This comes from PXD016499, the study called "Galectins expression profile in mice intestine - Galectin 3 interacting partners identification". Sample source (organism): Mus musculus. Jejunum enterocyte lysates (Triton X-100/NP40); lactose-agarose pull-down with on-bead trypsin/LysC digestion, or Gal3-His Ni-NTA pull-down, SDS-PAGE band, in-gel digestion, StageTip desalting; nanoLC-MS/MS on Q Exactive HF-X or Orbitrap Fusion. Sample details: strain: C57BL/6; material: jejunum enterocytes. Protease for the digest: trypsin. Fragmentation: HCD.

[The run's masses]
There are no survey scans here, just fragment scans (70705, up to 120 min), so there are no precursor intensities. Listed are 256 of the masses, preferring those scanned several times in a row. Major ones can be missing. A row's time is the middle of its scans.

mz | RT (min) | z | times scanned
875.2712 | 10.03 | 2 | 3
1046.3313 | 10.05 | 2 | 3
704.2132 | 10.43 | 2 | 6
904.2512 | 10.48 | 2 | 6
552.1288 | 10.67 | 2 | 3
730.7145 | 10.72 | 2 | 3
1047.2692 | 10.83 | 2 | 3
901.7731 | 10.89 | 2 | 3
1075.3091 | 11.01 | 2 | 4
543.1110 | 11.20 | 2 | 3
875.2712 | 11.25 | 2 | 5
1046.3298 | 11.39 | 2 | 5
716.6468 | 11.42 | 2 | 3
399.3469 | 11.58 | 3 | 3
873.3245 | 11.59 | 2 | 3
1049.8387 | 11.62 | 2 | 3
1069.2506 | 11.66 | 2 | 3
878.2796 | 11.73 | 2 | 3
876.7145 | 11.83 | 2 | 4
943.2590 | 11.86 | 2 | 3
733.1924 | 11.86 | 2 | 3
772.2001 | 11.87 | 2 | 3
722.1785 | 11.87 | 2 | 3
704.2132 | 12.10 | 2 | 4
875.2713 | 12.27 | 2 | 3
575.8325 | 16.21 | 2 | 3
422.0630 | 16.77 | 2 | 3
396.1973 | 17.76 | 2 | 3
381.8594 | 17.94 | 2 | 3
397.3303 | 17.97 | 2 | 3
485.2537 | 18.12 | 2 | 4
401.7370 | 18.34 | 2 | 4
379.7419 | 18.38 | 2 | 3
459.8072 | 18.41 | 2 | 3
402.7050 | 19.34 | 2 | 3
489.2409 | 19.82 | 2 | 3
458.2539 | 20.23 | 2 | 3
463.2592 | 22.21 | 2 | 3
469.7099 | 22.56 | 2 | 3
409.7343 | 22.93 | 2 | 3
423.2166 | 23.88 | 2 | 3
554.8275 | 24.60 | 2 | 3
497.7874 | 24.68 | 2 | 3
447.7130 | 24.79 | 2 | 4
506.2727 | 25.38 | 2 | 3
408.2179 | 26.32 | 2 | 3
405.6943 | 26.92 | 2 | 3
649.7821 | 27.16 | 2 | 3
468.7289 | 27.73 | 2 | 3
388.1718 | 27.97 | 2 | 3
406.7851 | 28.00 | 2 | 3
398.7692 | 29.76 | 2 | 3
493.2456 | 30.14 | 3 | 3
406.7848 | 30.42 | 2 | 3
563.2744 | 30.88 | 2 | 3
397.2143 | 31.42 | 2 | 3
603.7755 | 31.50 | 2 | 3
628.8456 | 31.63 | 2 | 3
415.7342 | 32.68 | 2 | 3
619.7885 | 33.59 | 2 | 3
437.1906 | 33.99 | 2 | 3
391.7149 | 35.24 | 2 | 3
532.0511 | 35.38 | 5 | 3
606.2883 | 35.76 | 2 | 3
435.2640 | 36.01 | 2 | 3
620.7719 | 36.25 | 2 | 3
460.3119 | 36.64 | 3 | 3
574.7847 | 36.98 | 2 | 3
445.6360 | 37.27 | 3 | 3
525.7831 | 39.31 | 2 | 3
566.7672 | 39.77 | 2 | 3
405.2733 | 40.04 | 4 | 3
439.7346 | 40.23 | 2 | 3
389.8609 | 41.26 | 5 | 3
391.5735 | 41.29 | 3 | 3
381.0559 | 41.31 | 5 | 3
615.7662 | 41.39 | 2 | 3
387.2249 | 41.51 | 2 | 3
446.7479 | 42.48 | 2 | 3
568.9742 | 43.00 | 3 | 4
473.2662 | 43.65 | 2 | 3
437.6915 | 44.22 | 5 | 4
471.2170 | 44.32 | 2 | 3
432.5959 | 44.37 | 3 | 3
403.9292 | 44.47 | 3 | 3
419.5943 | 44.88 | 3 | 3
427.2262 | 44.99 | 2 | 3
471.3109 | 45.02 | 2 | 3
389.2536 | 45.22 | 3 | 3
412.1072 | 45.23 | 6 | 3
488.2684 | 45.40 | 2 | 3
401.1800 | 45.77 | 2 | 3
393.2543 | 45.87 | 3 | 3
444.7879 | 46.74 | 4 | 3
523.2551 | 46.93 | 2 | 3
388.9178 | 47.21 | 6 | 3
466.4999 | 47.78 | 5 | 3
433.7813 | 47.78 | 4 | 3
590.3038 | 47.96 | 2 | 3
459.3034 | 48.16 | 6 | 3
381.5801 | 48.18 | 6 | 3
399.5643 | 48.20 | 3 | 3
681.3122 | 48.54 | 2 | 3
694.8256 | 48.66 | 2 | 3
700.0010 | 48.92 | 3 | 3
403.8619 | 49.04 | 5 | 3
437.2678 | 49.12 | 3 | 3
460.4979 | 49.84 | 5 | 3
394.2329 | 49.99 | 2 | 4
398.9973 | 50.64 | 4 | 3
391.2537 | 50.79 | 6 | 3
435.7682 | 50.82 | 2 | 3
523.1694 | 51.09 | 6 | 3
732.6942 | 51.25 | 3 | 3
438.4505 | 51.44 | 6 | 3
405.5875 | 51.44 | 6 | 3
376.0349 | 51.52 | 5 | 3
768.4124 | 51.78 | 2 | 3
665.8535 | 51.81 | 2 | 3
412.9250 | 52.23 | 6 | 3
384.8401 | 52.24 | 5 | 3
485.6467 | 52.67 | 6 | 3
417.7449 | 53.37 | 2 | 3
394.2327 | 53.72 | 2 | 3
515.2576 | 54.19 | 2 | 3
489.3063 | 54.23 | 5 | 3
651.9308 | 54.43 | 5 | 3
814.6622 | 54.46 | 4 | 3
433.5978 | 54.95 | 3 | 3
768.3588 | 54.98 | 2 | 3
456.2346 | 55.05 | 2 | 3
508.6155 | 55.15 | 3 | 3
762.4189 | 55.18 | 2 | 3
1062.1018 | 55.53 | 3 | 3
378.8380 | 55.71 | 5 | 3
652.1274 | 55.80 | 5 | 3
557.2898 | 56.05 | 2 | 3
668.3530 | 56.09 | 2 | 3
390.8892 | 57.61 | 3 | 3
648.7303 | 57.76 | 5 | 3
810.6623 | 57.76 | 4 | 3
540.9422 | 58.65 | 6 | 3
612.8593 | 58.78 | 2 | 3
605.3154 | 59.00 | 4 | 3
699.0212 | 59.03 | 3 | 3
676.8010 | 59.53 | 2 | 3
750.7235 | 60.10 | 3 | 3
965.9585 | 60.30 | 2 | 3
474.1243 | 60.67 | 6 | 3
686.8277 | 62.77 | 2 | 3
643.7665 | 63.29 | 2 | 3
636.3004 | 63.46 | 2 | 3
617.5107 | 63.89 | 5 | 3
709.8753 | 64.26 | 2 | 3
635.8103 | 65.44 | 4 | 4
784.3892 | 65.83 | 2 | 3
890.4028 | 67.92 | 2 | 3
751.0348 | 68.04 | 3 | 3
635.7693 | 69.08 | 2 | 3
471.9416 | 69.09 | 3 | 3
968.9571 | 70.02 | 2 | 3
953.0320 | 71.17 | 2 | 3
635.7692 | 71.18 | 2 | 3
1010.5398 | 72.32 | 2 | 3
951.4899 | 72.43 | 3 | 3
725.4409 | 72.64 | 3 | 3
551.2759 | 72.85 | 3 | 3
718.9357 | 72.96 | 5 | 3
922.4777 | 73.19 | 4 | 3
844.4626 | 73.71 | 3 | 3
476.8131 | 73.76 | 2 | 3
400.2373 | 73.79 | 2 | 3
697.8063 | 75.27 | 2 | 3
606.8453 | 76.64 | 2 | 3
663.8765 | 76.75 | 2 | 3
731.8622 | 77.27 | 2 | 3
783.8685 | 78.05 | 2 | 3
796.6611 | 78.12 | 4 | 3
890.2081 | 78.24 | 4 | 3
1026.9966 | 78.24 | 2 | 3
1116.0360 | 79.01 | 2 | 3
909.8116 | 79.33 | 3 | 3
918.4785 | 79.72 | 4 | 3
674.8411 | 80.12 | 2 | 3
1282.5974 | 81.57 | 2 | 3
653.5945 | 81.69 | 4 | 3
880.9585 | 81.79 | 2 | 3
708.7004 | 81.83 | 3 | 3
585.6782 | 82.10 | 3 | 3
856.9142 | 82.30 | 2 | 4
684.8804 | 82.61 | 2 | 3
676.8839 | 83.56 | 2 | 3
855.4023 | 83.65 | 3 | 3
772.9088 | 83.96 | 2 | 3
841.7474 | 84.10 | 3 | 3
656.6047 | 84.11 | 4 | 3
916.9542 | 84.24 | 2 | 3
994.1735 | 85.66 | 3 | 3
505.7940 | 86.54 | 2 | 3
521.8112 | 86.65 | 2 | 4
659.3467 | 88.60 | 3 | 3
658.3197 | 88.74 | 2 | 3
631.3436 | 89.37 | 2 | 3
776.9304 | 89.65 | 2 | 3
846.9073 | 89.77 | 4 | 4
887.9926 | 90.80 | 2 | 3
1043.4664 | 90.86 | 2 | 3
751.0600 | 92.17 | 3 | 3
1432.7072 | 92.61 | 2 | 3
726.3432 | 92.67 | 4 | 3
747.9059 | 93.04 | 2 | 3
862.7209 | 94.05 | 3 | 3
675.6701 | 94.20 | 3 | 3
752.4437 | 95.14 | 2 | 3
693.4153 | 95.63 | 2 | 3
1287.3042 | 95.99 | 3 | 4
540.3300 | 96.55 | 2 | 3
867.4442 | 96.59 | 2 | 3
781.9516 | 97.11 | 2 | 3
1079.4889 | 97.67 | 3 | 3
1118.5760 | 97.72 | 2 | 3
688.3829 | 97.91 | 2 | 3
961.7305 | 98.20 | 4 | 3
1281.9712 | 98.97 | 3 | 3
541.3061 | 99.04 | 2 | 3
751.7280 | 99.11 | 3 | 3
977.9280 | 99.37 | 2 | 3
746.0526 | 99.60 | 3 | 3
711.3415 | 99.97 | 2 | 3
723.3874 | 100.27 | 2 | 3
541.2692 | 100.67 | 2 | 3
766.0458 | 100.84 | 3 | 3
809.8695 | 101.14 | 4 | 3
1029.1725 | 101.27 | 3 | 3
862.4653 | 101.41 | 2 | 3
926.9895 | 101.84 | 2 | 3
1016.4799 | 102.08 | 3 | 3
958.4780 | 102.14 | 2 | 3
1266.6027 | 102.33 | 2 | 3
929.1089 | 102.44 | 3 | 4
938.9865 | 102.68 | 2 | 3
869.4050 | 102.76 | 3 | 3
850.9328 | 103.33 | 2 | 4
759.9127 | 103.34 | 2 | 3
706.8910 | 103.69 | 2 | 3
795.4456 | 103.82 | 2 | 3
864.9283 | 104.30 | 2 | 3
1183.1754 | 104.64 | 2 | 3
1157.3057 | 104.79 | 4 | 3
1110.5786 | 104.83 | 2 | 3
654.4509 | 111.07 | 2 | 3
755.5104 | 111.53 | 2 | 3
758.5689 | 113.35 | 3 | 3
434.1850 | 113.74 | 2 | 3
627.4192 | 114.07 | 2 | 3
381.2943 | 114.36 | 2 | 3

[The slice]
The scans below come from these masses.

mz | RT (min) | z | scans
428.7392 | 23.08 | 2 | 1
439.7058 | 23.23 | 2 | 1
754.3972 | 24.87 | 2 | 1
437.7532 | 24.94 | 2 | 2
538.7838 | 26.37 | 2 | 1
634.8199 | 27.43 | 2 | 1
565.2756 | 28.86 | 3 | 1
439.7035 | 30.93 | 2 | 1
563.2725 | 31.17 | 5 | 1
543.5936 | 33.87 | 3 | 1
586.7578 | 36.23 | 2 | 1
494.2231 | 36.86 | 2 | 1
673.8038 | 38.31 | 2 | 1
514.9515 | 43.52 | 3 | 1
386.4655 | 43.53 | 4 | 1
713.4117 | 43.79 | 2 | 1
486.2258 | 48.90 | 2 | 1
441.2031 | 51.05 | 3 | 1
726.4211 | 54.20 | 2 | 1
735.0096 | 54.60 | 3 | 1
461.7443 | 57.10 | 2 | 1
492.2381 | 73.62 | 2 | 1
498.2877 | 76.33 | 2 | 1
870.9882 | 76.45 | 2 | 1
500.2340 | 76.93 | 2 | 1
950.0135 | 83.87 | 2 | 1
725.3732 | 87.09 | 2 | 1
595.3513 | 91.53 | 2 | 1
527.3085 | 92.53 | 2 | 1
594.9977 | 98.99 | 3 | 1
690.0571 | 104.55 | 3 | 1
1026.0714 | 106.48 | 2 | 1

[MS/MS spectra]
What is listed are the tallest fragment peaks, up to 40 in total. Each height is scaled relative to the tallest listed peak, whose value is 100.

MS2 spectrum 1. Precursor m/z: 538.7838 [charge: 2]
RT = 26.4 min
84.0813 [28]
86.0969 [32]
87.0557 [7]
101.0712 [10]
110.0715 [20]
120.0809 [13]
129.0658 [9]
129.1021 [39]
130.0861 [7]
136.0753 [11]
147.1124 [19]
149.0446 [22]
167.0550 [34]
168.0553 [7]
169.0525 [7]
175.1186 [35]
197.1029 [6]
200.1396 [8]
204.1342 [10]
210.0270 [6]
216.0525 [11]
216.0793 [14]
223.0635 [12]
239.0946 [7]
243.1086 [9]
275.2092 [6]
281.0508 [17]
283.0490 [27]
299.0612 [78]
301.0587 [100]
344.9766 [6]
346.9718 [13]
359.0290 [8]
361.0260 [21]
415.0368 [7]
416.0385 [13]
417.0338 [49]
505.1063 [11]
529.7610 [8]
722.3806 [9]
Explained peaks:
- 175.1186: y1
- 197.1029: b2-NH3
- 86.0969: immonium L/I
- 87.0557: immonium N
- 101.0712: immonium Q
- 120.0809: immonium F
Best hit: GRDNAQFLR
Posterior probability: 60%

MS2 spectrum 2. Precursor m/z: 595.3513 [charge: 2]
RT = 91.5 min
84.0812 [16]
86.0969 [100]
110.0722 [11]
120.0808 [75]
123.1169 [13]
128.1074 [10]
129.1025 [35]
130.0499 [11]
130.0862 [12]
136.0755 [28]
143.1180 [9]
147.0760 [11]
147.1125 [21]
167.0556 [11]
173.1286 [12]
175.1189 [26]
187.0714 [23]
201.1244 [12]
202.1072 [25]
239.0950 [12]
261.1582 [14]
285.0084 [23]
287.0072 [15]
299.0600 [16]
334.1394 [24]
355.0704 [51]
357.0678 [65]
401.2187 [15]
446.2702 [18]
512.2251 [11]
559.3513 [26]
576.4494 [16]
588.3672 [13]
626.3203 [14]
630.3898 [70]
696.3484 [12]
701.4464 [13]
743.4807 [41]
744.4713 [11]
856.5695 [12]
Explained peaks:
- 175.1189: y1
- 446.2702: y4
- 559.3513: y5
- 630.3898: y6
- 743.4807: y7
- 856.5695: y8
- 187.0714: b2
- 334.1394: b3
- 261.1582: internal FL
- 86.0969: immonium L/I
- 120.0808: immonium F
Best hit: EGFLLALTLGR
Posterior probability: 99%

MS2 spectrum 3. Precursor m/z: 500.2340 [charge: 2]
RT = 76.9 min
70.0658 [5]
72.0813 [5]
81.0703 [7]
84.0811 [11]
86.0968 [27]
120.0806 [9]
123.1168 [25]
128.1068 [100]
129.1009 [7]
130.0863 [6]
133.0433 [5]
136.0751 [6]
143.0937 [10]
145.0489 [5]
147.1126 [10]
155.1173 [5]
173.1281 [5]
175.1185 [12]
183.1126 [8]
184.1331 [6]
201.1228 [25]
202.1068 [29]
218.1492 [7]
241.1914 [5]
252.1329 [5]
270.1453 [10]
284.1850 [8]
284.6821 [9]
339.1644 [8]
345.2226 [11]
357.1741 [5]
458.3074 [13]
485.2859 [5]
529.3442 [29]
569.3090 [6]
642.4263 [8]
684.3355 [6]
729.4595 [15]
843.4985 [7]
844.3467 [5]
Explained peaks:
- 147.1126: y1
- 218.1492: y2
- 569.3090: y5
- 684.3355: y6
- 129.1009: y1-H2O
- 130.0863: y1-NH3
- 201.1228: y2-NH3
- 128.1068: a1
- 84.0811: immonium K-NH3
- 86.0968: immonium L/I
- 120.0806: immonium F
- 133.0433: immonium C(cam)
Best hit: [+42.0106]-IC[+57.0215]DFGFAK
Posterior probability: 90%

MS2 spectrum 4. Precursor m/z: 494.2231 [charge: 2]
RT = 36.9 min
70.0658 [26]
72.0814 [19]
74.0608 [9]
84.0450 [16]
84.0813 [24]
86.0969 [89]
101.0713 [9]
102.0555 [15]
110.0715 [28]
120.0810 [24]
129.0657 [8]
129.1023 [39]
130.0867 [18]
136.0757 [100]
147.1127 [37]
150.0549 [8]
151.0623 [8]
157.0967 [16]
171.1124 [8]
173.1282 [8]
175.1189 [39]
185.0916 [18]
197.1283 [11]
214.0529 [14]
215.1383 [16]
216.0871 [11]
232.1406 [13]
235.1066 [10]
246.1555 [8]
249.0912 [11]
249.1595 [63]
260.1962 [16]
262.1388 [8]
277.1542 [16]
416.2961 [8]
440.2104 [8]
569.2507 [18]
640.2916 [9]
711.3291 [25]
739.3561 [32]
Explained peaks:
- 175.1189: y1
- 569.2507: y4
- 739.3561: y6
- 249.0912: b2
- 185.0916: b2-CH4SO
- 74.0608: a1
- 86.0969: immonium L/I
- 120.0810: immonium F
Best hit: TM[+15.9949]GLSC[+57.0215]FR
Posterior probability: 90%

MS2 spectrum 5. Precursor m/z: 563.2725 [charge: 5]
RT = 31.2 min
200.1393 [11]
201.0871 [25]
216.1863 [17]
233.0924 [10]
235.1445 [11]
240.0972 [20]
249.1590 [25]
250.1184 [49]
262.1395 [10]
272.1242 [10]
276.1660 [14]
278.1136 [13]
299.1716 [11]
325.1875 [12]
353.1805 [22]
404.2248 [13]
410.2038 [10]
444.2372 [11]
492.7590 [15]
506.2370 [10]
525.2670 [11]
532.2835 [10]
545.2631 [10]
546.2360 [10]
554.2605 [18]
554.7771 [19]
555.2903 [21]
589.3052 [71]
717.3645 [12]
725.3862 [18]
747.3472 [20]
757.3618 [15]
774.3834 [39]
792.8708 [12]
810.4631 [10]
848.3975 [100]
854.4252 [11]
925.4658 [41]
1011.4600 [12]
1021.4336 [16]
Explained peaks:
- 444.2372: y7++
- 492.7590: y8++
- 792.8708: y13++
- 410.2038: b11+++
- 235.1445: a2
Best hit: VYM[+15.9949]GHGGKPWVSDFNHPHYQAGRR
Posterior probability: 60%
Further peaks fit a co-eluting peptide: AEAESLYQSK/2 at m/z 563.27, with b2 201.0871, b3 272.1242, y4 525.2670, y6 725.3862, y7 854.4252, y8 925.4658

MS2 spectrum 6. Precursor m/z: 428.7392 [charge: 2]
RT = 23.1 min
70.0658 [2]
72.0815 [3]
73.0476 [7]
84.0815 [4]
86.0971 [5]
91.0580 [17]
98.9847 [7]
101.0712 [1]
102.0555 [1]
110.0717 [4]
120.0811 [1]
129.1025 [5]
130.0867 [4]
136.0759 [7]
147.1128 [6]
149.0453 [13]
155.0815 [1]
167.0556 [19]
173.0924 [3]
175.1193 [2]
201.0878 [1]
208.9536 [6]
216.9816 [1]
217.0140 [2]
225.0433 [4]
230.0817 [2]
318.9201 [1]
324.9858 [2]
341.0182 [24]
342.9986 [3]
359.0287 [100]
Explained peaks: none
Best hit: unidentified

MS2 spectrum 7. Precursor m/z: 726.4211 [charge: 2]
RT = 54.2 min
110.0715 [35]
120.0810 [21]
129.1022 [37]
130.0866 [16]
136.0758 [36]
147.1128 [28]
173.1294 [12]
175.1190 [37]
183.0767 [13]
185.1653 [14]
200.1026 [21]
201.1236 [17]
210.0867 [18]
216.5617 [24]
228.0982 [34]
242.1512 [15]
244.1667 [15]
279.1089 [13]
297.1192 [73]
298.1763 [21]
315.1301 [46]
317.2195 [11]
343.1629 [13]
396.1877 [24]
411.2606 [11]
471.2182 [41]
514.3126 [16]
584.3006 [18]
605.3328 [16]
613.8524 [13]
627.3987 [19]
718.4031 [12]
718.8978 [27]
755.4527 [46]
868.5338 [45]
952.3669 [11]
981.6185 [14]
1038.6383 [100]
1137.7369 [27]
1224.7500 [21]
Explained peaks:
- 147.1128: y1
- 244.1667: y2
- 514.3126: y4
- 627.3987: y5
- 755.4527: y6
- 868.5338: y7
- 981.6185: y8
- 1038.6383: y9
- 1224.7500: y11
- 228.0982: b2
- 315.1301: b3
- 471.2182: b5
- 584.3006: b6
- 129.1022: y1-H2O
- 130.0866: y1-NH3
- 210.0867: b2-H2O
- 297.1192: b3-H2O
- 396.1877: b4-H2O
- 200.1026: a2
- 242.1512: internal IQ
Best hit: [+26.0157]-NSSVGLIQLNRPK
Posterior probability: 90%

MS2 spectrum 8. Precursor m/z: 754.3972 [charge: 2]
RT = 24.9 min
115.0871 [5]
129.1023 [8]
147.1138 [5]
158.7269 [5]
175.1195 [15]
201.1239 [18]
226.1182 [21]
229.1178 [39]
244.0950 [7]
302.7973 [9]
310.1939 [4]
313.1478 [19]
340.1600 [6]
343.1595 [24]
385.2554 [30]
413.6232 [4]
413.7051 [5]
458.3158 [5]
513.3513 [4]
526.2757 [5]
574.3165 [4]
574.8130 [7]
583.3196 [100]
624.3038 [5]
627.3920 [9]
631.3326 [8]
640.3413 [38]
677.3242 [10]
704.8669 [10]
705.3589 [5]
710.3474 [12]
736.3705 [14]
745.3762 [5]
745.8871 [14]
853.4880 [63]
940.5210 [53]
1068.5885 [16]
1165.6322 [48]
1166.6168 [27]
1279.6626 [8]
Explained peaks:
- 175.1195: y1
- 385.2554: y3
- 513.3513: y4
- 627.3920: y5
- 853.4880: y7
- 940.5210: y8
- 1068.5885: y9
- 1165.6322: y10
- 583.3196: y10++
- 1279.6626: y11
- 640.3413: y11++
- 704.8669: y12++
- 229.1178: b2
- 343.1595: b3
- 526.2757: y9-NH3++
- 574.3165: y10-H2O++
- 574.8130: y10-NH3++
- 631.3326: y11-H2O++
- 201.1239: a2
- 745.8871: precursor-NH3++
- 226.1182: internal PQ
- 244.0950: internal EN
- 313.1478: internal PQS
- 340.1600: internal NPQ
Best hit: VENPQSPENKPLR
Posterior probability: 99%

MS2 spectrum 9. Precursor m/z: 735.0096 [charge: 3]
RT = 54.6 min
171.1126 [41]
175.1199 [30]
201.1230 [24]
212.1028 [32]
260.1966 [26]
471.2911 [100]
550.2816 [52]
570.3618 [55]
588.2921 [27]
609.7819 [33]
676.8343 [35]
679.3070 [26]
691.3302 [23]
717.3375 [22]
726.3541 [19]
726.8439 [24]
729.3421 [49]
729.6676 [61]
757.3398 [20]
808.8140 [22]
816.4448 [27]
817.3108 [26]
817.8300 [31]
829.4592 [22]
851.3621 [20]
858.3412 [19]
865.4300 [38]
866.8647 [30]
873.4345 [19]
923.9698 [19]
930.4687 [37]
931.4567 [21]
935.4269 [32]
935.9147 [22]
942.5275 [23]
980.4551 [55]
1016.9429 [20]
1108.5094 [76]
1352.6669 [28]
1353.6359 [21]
Explained peaks:
- 260.1966: y2
- 471.2911: y4
- 570.3618: y5
- 930.4687: y8
- 1352.6669: y12
- 676.8343: y12++
- 935.4269: y16++
- 171.1126: b1
- 691.3302: b5
- 851.3621: b6
- 866.8647: b14++
- 808.8140: b13-NH3++
- 729.3421: precursor-NH3+++
- 212.1028: internal PN
Best hit: [+42.0106]-KYEDIC[+57.0215]PSTHNMDVPNIK
Posterior probability: 40%

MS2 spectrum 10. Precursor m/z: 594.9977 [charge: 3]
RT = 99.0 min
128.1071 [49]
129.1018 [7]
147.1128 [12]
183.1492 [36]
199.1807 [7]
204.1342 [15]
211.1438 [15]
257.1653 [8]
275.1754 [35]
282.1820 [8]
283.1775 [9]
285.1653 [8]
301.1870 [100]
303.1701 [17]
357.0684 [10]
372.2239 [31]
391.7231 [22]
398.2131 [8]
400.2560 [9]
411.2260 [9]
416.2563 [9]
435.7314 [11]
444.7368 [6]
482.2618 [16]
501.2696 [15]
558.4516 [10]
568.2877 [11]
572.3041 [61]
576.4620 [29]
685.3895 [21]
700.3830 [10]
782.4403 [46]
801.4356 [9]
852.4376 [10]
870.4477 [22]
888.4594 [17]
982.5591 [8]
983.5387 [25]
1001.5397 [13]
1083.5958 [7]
Explained peaks:
- 147.1128: y1
- 204.1342: y2
- 301.1870: y3
- 372.2239: y4
- 501.2696: y5
- 572.3041: y6
- 685.3895: y7
- 782.4403: y8
- 391.7231: y8++
- 982.5591: y10
- 1083.5958: y11
- 303.1701: b2
- 416.2563: b3
- 700.3830: b5
- 801.4356: b6
- 888.4594: b7
- 444.7368: b7++
- 1001.5397: b8
- 129.1018: y1-H2O
- 283.1775: y3-H2O
- 870.4477: b7-H2O
- 435.7314: b7-H2O++
- 983.5387: b8-H2O
- 128.1071: a1
- 275.1754: a2
- 183.1492: internal LP-CO
- 211.1438: internal LP
- 282.1820: internal PIA
- 411.2260: internal PIAE
- 482.2618: internal PIAEA
Best hit: [+42.0106]-LFLFHTSLPIAEAPGK
Posterior probability: 85%

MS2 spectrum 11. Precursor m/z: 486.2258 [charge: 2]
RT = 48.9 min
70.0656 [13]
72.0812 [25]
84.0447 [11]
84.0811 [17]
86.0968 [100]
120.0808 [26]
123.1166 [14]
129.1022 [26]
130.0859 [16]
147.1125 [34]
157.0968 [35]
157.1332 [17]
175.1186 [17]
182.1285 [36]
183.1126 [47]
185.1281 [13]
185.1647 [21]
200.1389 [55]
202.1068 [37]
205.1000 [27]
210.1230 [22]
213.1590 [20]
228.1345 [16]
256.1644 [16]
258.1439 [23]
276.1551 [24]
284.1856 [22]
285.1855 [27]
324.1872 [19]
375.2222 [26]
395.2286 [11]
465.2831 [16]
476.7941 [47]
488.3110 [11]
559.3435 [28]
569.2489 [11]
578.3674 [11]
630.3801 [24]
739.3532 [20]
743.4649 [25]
Compared with scan 4, the neutral mass is about 15.99 Da lighter. The peaks in common include that scan's y1, y4 and y6.
Explained peaks:
- 175.1186: y1
- 569.2489: y4
- 739.3532: y6
- 205.1000: a2
- 86.0968: immonium L/I
- 120.0808: immonium F
Best hit: TMGLSC[+57.0215]FR
Posterior probability: 90%
Further peaks fit a co-eluting peptide: QVLAAIVEK/2 at m/z 485.80, with y1 147.1125, b2 228.1345, y2 276.1551, y3 375.2222, y4 488.3110, y5 559.3435, y6 630.3801, y7 743.4649

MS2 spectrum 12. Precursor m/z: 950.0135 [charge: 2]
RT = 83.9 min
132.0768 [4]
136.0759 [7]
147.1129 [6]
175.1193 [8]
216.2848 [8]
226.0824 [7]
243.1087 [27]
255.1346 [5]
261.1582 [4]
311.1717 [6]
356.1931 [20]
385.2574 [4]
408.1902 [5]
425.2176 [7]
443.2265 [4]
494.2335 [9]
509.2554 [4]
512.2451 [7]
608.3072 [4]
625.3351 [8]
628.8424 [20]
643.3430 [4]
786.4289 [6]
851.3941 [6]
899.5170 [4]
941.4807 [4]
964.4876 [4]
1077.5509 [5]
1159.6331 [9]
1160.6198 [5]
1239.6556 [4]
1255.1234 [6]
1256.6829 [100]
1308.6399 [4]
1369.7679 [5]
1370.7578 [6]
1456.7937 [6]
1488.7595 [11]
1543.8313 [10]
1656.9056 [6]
Explained peaks:
- 175.1193: y1
- 385.2574: y3
- 786.4289: y6
- 899.5170: y7
- 1159.6331: y9
- 1256.6829: y10
- 628.8424: y10++
- 1369.7679: y11
- 1456.7937: y12
- 1543.8313: y13
- 1656.9056: y14
- 243.1087: b2
- 356.1931: b3
- 443.2265: b4
- 643.3430: b6
- 1239.6556: y10-NH3
- 226.0824: b2-NH3
- 425.2176: b4-H2O
- 512.2451: b5-H2O
- 625.3351: b6-H2O
- 136.0759: immonium Y
Best hit: NQLSSLPPYIC[+57.0215]QLPLR
Posterior probability: 99%

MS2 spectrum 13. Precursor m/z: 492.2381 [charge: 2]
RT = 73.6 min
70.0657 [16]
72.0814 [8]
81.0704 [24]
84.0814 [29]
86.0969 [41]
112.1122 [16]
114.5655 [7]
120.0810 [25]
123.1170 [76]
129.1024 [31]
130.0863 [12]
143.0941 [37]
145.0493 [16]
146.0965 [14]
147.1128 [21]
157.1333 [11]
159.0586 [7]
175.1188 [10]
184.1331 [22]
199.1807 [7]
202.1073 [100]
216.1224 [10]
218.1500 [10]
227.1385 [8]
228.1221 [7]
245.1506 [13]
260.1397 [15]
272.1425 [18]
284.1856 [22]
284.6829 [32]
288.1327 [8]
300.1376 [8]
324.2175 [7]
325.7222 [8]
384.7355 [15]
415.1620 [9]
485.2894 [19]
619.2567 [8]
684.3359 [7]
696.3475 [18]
Against scan 3, the neutral mass is about 15.99 Da lighter. Recurring here: that scan's y1, y2 and y6.
Explained peaks:
- 147.1128: y1
- 218.1500: y2
- 684.3359: y6
- 300.1376: b2
- 415.1620: b3
- 619.2567: b5
- 129.1024: y1-H2O
- 130.0863: y1-NH3
- 112.1122: a1
- 272.1425: a2
- 84.0814: immonium K-NH3
- 86.0969: immonium L/I
- 120.0810: immonium F
Best hit: [+26.0157]-IC[+57.0215]DFGFAK
Posterior probability: 75%

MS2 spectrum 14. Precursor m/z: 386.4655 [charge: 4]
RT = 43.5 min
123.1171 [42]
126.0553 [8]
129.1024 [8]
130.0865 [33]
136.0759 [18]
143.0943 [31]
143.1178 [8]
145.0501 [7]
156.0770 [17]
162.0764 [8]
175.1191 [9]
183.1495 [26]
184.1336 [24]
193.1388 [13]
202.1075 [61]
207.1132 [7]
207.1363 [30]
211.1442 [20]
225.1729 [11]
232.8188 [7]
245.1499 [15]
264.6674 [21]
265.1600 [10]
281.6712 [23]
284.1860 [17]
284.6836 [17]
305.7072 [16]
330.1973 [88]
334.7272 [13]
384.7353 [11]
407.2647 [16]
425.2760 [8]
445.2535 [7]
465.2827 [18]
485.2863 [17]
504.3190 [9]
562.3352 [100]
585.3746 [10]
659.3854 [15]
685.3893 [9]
Explained peaks:
- 175.1191: y1
- 207.1132: a2
- 136.0759: immonium Y
Best hit: AYGLALAKLGHASDR
Posterior probability: 60%

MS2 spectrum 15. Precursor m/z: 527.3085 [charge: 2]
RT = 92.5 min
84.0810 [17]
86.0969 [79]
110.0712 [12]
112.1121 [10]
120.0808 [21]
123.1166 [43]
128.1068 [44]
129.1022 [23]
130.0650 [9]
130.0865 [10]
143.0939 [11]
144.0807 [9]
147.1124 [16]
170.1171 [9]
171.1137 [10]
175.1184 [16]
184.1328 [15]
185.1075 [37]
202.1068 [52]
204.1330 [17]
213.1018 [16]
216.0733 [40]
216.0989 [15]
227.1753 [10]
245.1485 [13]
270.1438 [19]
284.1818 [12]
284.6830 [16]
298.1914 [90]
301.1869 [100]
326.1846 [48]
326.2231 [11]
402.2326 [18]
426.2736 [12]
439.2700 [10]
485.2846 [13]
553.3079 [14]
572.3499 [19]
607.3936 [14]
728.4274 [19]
Explained peaks:
- 147.1124: y1
- 204.1330: y2
- 301.1869: y3
- 402.2326: y4
- 728.4274: y7
- 326.1846: b2
- 439.2700: b3
- 553.3079: b4
- 129.1022: y1-H2O
- 130.0865: y1-NH3
- 112.1121: a1
- 298.1914: a2
- 84.0810: immonium K-NH3
- 86.0969: immonium L/I
Best hit: [+26.0157]-LWLNVTPGK
Posterior probability: 90%

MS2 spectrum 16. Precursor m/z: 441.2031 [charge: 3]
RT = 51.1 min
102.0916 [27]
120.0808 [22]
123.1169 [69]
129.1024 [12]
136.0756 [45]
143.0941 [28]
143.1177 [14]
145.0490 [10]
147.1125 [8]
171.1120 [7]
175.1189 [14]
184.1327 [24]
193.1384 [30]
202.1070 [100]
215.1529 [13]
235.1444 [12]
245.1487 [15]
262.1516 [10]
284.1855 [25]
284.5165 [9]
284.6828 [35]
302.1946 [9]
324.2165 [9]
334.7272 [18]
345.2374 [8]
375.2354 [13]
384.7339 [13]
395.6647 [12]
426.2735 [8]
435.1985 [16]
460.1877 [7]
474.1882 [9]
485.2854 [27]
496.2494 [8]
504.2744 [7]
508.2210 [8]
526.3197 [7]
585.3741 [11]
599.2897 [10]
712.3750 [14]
Explained peaks:
- 175.1189: y1
- 262.1516: y2
- 375.2354: y3
- 504.2744: y4
- 235.1444: a2
- 435.1985: precursor-H2O+++
- 136.0756: immonium Y
Best hit: YVSSLTEEISR, carrying a calcium ion in place of two protons (+37.947 Da) at an undetermined site
Posterior probability: 40%

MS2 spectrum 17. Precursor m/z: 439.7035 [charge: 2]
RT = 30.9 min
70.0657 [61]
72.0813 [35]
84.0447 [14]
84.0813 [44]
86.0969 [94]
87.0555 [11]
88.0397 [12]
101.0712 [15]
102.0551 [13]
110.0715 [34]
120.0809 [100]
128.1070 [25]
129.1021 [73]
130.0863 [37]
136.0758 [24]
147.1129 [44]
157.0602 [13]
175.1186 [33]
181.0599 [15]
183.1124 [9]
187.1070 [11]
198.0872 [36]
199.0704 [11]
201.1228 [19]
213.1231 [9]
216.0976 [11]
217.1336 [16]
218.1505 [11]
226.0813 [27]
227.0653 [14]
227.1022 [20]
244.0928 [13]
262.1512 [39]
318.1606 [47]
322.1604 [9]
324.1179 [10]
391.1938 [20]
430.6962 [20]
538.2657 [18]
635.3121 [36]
Explained peaks:
- 175.1186: y1
- 262.1512: y2
- 391.1938: y3
- 538.2657: y4
- 635.3121: y5
- 318.1606: y5++
- 244.0928: b2
- 226.0813: b2-H2O
- 227.0653: b2-NH3
- 324.1179: b3-NH3
- 101.0712: a1
- 216.0976: a2
- 430.6962: precursor-H2O++
- 70.0657: immonium P
- 84.0447: immonium E-H2O
- 88.0397: immonium D
- 102.0551: immonium E
- 120.0809: immonium F
Best hit: QDPFESR
Posterior probability: 99%

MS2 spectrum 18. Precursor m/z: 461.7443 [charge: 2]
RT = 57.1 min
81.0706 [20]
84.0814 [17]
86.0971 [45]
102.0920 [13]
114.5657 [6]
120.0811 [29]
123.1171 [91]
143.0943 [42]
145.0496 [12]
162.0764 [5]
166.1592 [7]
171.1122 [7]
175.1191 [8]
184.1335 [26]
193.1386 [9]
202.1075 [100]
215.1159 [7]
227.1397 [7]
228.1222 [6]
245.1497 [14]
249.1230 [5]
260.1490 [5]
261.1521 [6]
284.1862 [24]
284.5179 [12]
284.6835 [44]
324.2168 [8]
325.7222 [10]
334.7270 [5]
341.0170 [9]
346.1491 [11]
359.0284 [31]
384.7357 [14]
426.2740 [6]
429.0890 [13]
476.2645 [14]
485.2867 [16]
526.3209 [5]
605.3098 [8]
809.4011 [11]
Explained peaks:
- 175.1191: y1
- 476.2645: y4
- 605.3098: y5
- 809.4011: y7
- 171.1122: b2
- 86.0971: immonium L/I
- 120.0811: immonium F
Best hit: IGFEAVMR
Posterior probability: 98%

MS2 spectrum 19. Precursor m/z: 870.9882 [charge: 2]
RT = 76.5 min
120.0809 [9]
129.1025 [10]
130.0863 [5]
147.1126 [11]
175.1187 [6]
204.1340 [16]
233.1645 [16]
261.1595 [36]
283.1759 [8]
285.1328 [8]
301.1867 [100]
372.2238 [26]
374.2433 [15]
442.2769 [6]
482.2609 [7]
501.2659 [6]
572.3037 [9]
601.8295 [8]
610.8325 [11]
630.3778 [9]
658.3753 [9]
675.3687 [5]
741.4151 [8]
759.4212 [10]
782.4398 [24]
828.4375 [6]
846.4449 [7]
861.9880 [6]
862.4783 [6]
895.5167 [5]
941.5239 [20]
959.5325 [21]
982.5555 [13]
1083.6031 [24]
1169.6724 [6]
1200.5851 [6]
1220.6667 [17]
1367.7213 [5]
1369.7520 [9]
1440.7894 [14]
Compared with scan 10, this peptide measures about 42.01 Da lighter. Recurring here: scan 10's y2, y3, y4, y5, y6, y8, y10 and y11. Shifted by that mass: scan 10's b2 to 261.1595, b3 to 374.2433, b5 to 658.3753, b6 to 759.4212, b7 to 846.4449.
Explained peaks:
- 147.1126: y1
- 204.1340: y2
- 301.1867: y3
- 372.2238: y4
- 501.2659: y5
- 572.3037: y6
- 782.4398: y8
- 895.5167: y9
- 982.5555: y10
- 1083.6031: y11
- 1220.6667: y12
- 610.8325: y12++
- 1367.7213: y13
- 261.1595: b2
- 374.2433: b3
- 658.3753: b5
- 759.4212: b6
- 846.4449: b7
- 959.5325: b8
- 1169.6724: b10
- 1369.7520: b12
- 1440.7894: b13
- 129.1025: y1-H2O
- 130.0863: y1-NH3
- 283.1759: y3-H2O
- 601.8295: y12-H2O++
- 675.3687: y13-H2O++
- 828.4375: b7-H2O
- 941.5239: b8-H2O
- 233.1645: a2
- 630.3778: a5
- 861.9880: precursor-H2O++
- 862.4783: precursor-NH3++
- 285.1328: internal FH
- 482.2609: internal PIAEA
- 120.0809: immonium F
Best hit: LFLFHTSLPIAEAPGK
Posterior probability: 99%

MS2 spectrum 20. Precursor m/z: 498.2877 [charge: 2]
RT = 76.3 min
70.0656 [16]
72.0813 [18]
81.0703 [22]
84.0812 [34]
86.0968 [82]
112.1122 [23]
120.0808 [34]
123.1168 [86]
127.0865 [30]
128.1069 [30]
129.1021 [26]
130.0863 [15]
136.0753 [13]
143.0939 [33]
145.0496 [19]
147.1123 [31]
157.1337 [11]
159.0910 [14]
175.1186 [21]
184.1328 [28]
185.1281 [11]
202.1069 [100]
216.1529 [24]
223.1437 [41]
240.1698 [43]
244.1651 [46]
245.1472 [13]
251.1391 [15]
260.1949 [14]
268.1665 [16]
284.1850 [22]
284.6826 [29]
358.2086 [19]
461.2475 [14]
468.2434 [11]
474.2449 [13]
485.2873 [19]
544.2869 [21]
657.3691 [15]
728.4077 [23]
Explained peaks:
- 147.1123: y1
- 244.1651: y2
- 358.2086: y3
- 544.2869: y4
- 657.3691: y5
- 728.4077: y6
- 268.1665: b2
- 129.1021: y1-H2O
- 130.0863: y1-NH3
- 251.1391: b2-NH3
- 127.0865: a1
- 240.1698: a2
- 70.0656: immonium P
- 84.0812: immonium K-NH3
- 86.0968: immonium L/I
- 159.0910: immonium W
Best hit: [+26.0157]-QLALWNPK
Posterior probability: 75%

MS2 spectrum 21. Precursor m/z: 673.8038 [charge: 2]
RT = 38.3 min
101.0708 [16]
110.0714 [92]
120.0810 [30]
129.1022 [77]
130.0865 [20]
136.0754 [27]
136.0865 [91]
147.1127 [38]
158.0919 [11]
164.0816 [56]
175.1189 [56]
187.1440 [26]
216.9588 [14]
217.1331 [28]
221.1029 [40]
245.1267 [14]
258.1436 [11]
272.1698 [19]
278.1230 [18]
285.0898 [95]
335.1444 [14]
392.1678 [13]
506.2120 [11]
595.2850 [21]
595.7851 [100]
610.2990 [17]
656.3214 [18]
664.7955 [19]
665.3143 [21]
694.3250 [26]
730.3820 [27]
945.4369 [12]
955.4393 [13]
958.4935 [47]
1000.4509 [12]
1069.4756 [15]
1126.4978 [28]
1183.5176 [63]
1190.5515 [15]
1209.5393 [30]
Explained peaks:
- 175.1189: y1
- 694.3250: y8
- 955.4393: y11
- 1069.4756: y13
- 1126.4978: y14
- 1183.5176: y15
- 164.0816: b1
- 221.1029: b2
- 278.1230: b3
- 335.1444: b4
- 392.1678: b5
- 506.2120: b7
- 158.0919: y1-NH3
- 245.1267: y2-NH3
- 136.0865: a1
- 664.7955: precursor-H2O++
- 110.0714: immonium H
- 120.0810: immonium F
Best hit: [+26.0157]-HGGGGGGFGGGGFGSR
Posterior probability: 85%

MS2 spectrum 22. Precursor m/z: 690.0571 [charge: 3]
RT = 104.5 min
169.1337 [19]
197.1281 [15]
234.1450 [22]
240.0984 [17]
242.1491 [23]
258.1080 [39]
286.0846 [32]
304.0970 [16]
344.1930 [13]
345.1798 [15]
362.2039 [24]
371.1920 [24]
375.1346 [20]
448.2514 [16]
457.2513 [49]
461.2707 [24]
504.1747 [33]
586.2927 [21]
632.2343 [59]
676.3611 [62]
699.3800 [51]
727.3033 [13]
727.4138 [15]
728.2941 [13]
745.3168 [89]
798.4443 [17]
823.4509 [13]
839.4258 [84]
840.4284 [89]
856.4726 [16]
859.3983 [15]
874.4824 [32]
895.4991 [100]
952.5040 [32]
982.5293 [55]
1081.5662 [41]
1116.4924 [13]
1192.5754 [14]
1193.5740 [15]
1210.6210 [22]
Explained peaks:
- 457.2513: y4
- 586.2927: y5
- 699.3800: y6
- 798.4443: y7
- 895.4991: y8
- 448.2514: y8++
- 982.5293: y9
- 727.4138: b7
- 874.4824: b8
- 856.4726: b8-H2O
Best hit: QFLLGPAFLVSPVLEPNAR
Posterior probability: 90%

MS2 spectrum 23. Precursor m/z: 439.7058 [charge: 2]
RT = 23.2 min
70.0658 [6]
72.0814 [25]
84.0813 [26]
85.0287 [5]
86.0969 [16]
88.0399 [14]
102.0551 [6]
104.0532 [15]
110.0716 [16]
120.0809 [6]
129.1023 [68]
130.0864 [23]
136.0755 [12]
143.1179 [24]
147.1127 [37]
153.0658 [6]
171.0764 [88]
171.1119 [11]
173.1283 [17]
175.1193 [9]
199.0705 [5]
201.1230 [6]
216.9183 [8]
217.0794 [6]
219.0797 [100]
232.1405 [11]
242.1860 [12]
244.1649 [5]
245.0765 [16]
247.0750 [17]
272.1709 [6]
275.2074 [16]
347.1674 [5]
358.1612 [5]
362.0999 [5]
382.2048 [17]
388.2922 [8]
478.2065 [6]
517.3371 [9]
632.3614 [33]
Explained peaks: none
Best hit: none found

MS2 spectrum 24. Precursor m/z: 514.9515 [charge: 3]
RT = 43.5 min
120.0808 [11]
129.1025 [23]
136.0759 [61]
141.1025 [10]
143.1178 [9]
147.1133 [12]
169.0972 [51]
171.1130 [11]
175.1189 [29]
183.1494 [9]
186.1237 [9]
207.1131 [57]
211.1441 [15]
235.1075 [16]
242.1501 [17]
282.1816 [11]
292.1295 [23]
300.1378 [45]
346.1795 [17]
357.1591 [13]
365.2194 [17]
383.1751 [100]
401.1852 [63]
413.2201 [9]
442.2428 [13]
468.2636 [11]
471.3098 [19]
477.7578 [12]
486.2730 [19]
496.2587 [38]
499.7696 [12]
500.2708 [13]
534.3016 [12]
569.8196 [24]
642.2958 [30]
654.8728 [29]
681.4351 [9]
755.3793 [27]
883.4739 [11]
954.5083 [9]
Explained peaks:
- 175.1189: y1
- 642.2958: y6
- 755.3793: y7
- 883.4739: y8
- 442.2428: y8++
- 954.5083: y9
- 477.7578: y9++
- 534.3016: y10++
- 569.8196: y11++
- 654.8728: y13++
- 235.1075: b2
- 292.1295: b3
- 207.1131: a2
- 242.1501: internal GLA
- 136.0759: immonium Y
Best hit: AYGLALAKLGHASDR
Posterior probability: 99%

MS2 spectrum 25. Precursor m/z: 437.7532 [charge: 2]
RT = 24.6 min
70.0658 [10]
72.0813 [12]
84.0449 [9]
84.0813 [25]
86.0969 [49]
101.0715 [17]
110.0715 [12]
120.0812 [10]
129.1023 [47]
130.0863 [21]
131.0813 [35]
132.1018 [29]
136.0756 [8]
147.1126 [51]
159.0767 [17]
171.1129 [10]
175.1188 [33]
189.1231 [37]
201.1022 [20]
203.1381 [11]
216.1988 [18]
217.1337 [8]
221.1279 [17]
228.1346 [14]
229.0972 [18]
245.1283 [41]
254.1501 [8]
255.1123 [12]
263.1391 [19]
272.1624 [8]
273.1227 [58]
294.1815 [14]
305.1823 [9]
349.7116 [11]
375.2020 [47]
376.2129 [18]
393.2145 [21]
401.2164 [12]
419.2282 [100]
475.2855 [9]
Explained peaks:
- 147.1126: y1
- 305.1823: y3
- 376.2129: y4
- 475.2855: y5
- 159.0767: b2
- 129.1023: y1-H2O
- 130.0863: y1-NH3
- 349.7116: y7-H2O++
- 131.0813: a2
- 72.0813: immonium V
- 84.0449: immonium Q-NH3
- 84.0813: immonium K-NH3
- 86.0969: immonium L/I
- 101.0715: immonium Q
Best hit: SAQLVASAK
Posterior probability: 99%

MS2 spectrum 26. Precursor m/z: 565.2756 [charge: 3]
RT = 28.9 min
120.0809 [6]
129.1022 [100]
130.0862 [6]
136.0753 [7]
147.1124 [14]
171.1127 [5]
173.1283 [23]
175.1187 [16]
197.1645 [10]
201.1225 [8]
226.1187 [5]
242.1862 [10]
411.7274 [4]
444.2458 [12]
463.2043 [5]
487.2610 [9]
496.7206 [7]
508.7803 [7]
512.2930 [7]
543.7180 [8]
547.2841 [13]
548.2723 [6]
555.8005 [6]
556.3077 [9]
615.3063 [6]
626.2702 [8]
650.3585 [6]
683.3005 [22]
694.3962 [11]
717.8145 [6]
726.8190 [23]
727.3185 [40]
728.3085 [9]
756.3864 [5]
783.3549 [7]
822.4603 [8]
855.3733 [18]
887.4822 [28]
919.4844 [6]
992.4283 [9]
Explained peaks:
- 175.1187: y1
- 463.2043: y3
- 626.2702: y4
- 727.3185: y5
- 855.3733: y6
- 992.4283: y7
- 496.7206: y7++
- 683.3005: y10++
- 726.8190: y11++
- 783.3549: y12++
- 242.1862: b2
- 717.8145: y11-H2O++
- 556.3077: b5-NH3
- 120.0809: immonium F
- 136.0753: immonium Y
Best hit: KISPFEHQTYC[+57.0215]QR
Posterior probability: 99%

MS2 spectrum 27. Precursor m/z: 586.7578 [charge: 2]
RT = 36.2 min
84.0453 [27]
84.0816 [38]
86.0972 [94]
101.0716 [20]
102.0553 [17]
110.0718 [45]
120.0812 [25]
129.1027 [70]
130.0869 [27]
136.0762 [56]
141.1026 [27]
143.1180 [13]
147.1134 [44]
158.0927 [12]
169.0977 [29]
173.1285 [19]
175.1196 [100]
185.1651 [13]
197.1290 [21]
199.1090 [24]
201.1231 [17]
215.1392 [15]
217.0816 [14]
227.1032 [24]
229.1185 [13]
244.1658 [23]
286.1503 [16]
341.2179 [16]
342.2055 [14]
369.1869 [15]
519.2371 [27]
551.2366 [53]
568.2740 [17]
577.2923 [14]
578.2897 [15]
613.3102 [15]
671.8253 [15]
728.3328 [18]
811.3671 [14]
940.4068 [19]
Explained peaks:
- 175.1196: y1
- 613.3102: y4
- 728.3328: y5
- 551.2366: y8++
- 169.0977: b2
- 158.0927: y1-NH3
- 519.2371: y8-CH4SO++
- 141.1026: a2
- 84.0453: immonium E-H2O
- 101.0716: immonium Q
- 102.0553: immonium E
- 120.0812: immonium F
- 136.0762: immonium Y
Best hit: APEM[+15.9949]DQFYR
Posterior probability: 99%

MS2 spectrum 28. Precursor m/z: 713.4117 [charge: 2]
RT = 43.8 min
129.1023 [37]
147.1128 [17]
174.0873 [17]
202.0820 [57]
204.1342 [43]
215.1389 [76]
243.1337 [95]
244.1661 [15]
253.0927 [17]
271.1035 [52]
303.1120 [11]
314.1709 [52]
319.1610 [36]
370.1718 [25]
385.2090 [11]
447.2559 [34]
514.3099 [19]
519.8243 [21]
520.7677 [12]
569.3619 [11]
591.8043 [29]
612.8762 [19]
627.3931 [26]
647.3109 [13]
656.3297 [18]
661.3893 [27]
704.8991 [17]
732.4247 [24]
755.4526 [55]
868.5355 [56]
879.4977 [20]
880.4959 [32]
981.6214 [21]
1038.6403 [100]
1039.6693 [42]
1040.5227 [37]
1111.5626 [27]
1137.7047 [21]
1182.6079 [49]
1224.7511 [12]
Against scan 7, this peptide measures about 26.02 Da lighter. Shared peaks include scan 7's y2, y4, y5, y6, y7, y8, y9 and y11. Moved by the same mass: that scan's b2 to 202.0820.
Explained peaks:
- 147.1128: y1
- 244.1661: y2
- 514.3099: y4
- 627.3931: y5
- 755.4526: y6
- 868.5355: y7
- 981.6214: y8
- 1038.6403: y9
- 519.8243: y9++
- 1137.7047: y10
- 569.3619: y10++
- 1224.7511: y11
- 612.8762: y11++
- 202.0820: b2
- 129.1023: y1-H2O
- 271.1035: b3-H2O
- 370.1718: b4-H2O
- 174.0873: a2
- 704.8991: precursor-NH3++
Best hit: NSSVGLIQLNRPK
Posterior probability: 99%
Further peaks fit a co-eluting peptide: IEAAC[+57.0215]FATIKDGK/2 at m/z 712.37, with y2 204.1342, b2 243.1337, b3 314.1709, y3 319.1610, b4 385.2090, y4 447.2559, y6 661.3893, y7 732.4247, y8 879.4977

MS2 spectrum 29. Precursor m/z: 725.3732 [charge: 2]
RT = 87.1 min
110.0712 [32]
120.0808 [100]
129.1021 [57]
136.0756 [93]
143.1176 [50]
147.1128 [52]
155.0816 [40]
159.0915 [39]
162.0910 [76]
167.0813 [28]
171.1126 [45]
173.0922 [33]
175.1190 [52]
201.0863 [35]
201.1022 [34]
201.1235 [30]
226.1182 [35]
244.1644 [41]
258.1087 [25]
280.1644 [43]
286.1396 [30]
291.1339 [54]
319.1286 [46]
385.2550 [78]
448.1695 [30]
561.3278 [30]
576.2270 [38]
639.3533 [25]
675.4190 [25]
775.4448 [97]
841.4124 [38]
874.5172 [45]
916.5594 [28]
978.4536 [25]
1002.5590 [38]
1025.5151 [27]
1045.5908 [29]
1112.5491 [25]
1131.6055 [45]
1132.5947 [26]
Explained peaks:
- 175.1190: y1
- 385.2550: y3
- 775.4448: y6
- 874.5172: y7
- 1002.5590: y8
- 1131.6055: y9
- 319.1286: b2
- 448.1695: b3
- 576.2270: b4
- 162.0910: a1
- 291.1339: a2
- 258.1087: internal EQ
- 120.0808: immonium F
- 136.0756: immonium Y
Best hit: [+42.0106]-FEEQVYNIPIR
Posterior probability: 85%

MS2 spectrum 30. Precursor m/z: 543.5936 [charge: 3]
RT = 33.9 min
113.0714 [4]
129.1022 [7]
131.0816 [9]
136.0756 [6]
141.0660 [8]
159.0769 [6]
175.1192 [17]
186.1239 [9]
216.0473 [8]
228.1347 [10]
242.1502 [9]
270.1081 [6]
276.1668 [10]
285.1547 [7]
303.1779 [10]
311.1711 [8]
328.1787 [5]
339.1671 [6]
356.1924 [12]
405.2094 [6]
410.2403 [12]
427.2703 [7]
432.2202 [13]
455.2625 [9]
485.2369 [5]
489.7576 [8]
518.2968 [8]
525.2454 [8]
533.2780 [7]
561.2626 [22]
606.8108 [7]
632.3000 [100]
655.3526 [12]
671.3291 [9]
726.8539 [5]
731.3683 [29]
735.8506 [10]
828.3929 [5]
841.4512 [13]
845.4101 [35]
Explained peaks:
- 175.1192: y1
- 276.1668: y2
- 405.2094: y3
- 518.2968: y4
- 655.3526: y5
- 328.1787: y5++
- 841.4512: y7
- 489.7576: y8++
- 533.2780: y9++
- 606.8108: y10++
- 671.3291: y11++
- 735.8506: y12++
- 159.0769: b2
- 726.8539: y12-H2O++
- 141.0660: b2-H2O
- 270.1081: b3-H2O
- 131.0816: a2
Best hit: GTEEFSHSVHIETR
Posterior probability: 99%
Further peaks fit a co-eluting peptide: AGLNVAEEGAR/2 at m/z 543.78, with b3 242.1502, y3 303.1779, b4 356.1924, y4 432.2202, b5 455.2625, y5 561.2626, y6 632.3000, y7 731.3683, y8 845.4101

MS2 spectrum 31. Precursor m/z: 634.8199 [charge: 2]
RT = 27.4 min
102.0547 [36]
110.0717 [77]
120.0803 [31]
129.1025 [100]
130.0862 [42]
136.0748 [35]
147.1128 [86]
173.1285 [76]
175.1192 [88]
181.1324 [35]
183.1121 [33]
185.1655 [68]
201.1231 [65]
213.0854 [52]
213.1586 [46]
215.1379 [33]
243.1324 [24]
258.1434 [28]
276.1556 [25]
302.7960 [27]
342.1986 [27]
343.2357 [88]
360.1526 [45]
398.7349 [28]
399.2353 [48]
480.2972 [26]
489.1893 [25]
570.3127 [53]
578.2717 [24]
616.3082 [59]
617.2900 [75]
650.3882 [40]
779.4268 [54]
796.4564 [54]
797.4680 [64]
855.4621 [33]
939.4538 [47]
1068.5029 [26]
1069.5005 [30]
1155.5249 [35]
Explained peaks:
- 147.1128: y1
- 343.2357: y3
- 480.2972: y4
- 650.3882: y6
- 779.4268: y7
- 939.4538: y8
- 1068.5029: y9
- 1155.5249: y10
- 578.2717: y10++
- 201.1231: b2
- 129.1025: y1-H2O
- 130.0862: y1-NH3
- 183.1121: b2-H2O
- 173.1285: a2
- 102.0547: immonium E
- 110.0717: immonium H
- 1069.5005: y9 isotope
Best hit: ISEC[+57.0215]EAVHPVK
Posterior probability: 99%

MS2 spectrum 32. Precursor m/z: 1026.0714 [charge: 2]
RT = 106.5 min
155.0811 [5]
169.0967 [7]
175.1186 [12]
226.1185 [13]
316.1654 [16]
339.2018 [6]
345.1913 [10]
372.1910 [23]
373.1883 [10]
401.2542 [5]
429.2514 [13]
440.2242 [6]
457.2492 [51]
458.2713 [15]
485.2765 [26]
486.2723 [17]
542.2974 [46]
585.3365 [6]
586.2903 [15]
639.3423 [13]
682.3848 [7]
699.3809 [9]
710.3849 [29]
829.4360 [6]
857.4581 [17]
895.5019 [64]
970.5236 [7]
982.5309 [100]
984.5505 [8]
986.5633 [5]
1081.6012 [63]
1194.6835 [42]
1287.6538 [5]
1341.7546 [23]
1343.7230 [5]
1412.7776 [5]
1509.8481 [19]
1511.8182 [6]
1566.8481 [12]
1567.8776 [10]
Against scan 22, this peptide measures about 17.02 Da lighter. Recurring here: that scan's y4, y5, y6, y8 and y9. Moved by the same mass: that scan's b7 to 710.3849, b8 to 857.4581.
Explained peaks:
- 175.1186: y1
- 457.2492: y4
- 586.2903: y5
- 699.3809: y6
- 895.5019: y8
- 982.5309: y9
- 1081.6012: y10
- 1194.6835: y11
- 1341.7546: y12
- 1412.7776: y13
- 1509.8481: y14
- 1566.8481: y15
- 372.1910: b3
- 485.2765: b4
- 542.2974: b5
- 639.3423: b6
- 710.3849: b7
- 857.4581: b8
- 970.5236: b9
- 440.2242: y4-NH3
- 155.0811: internal GP
- 169.0967: internal PA
- 226.1185: internal GPA
- 316.1654: internal PAF
- 339.2018: internal LGPA
- 373.1883: internal GPAF
- 429.2514: internal PAFL
Best hit: [-17.0265]-QFLLGPAFLVSPVLEPNAR
Posterior probability: 99%

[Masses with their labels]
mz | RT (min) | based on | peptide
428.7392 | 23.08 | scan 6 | unassigned
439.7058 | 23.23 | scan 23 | unassigned
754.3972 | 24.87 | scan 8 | VENPQSPENKPLR
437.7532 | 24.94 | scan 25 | SAQLVASAK
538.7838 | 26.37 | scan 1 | GRDNAQFLR (uncertain)
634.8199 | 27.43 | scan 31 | ISEC[+57.0215]EAVHPVK
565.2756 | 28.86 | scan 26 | KISPFEHQTYC[+57.0215]QR
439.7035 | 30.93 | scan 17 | QDPFESR
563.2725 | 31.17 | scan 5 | VYM[+15.9949]GHGGKPWVSDFNHPHYQAGRR (uncertain)
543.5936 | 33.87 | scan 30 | GTEEFSHSVHIETR
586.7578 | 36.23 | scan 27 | APEM[+15.9949]DQFYR
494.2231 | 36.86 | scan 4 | TM[+15.9949]GLSC[+57.0215]FR
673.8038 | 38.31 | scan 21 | [+26.0157]-HGGGGGGFGGGGFGSR
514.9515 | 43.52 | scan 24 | AYGLALAKLGHASDR
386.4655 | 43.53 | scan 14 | AYGLALAKLGHASDR (uncertain)
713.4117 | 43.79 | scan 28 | NSSVGLIQLNRPK
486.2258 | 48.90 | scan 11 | TMGLSC[+57.0215]FR
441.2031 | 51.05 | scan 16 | YVSSLTEEISR and a calcium ion in place of two protons (+37.947 Da), position not fixed by the fragments (only a guess)
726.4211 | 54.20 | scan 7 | [+26.0157]-NSSVGLIQLNRPK
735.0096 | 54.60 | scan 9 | [+42.0106]-KYEDIC[+57.0215]PSTHNMDVPNIK (only a guess)
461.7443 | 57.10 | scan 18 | IGFEAVMR
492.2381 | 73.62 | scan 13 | [+26.0157]-IC[+57.0215]DFGFAK (uncertain)
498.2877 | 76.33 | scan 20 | [+26.0157]-QLALWNPK (uncertain)
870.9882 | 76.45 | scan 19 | LFLFHTSLPIAEAPGK
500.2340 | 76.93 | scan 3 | [+42.0106]-IC[+57.0215]DFGFAK
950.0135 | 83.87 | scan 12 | NQLSSLPPYIC[+57.0215]QLPLR
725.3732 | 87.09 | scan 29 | [+42.0106]-FEEQVYNIPIR
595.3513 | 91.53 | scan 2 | EGFLLALTLGR
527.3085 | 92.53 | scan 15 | [+26.0157]-LWLNVTPGK
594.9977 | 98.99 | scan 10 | [+42.0106]-LFLFHTSLPIAEAPGK
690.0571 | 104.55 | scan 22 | QFLLGPAFLVSPVLEPNAR
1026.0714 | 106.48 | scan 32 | [-17.0265]-QFLLGPAFLVSPVLEPNAR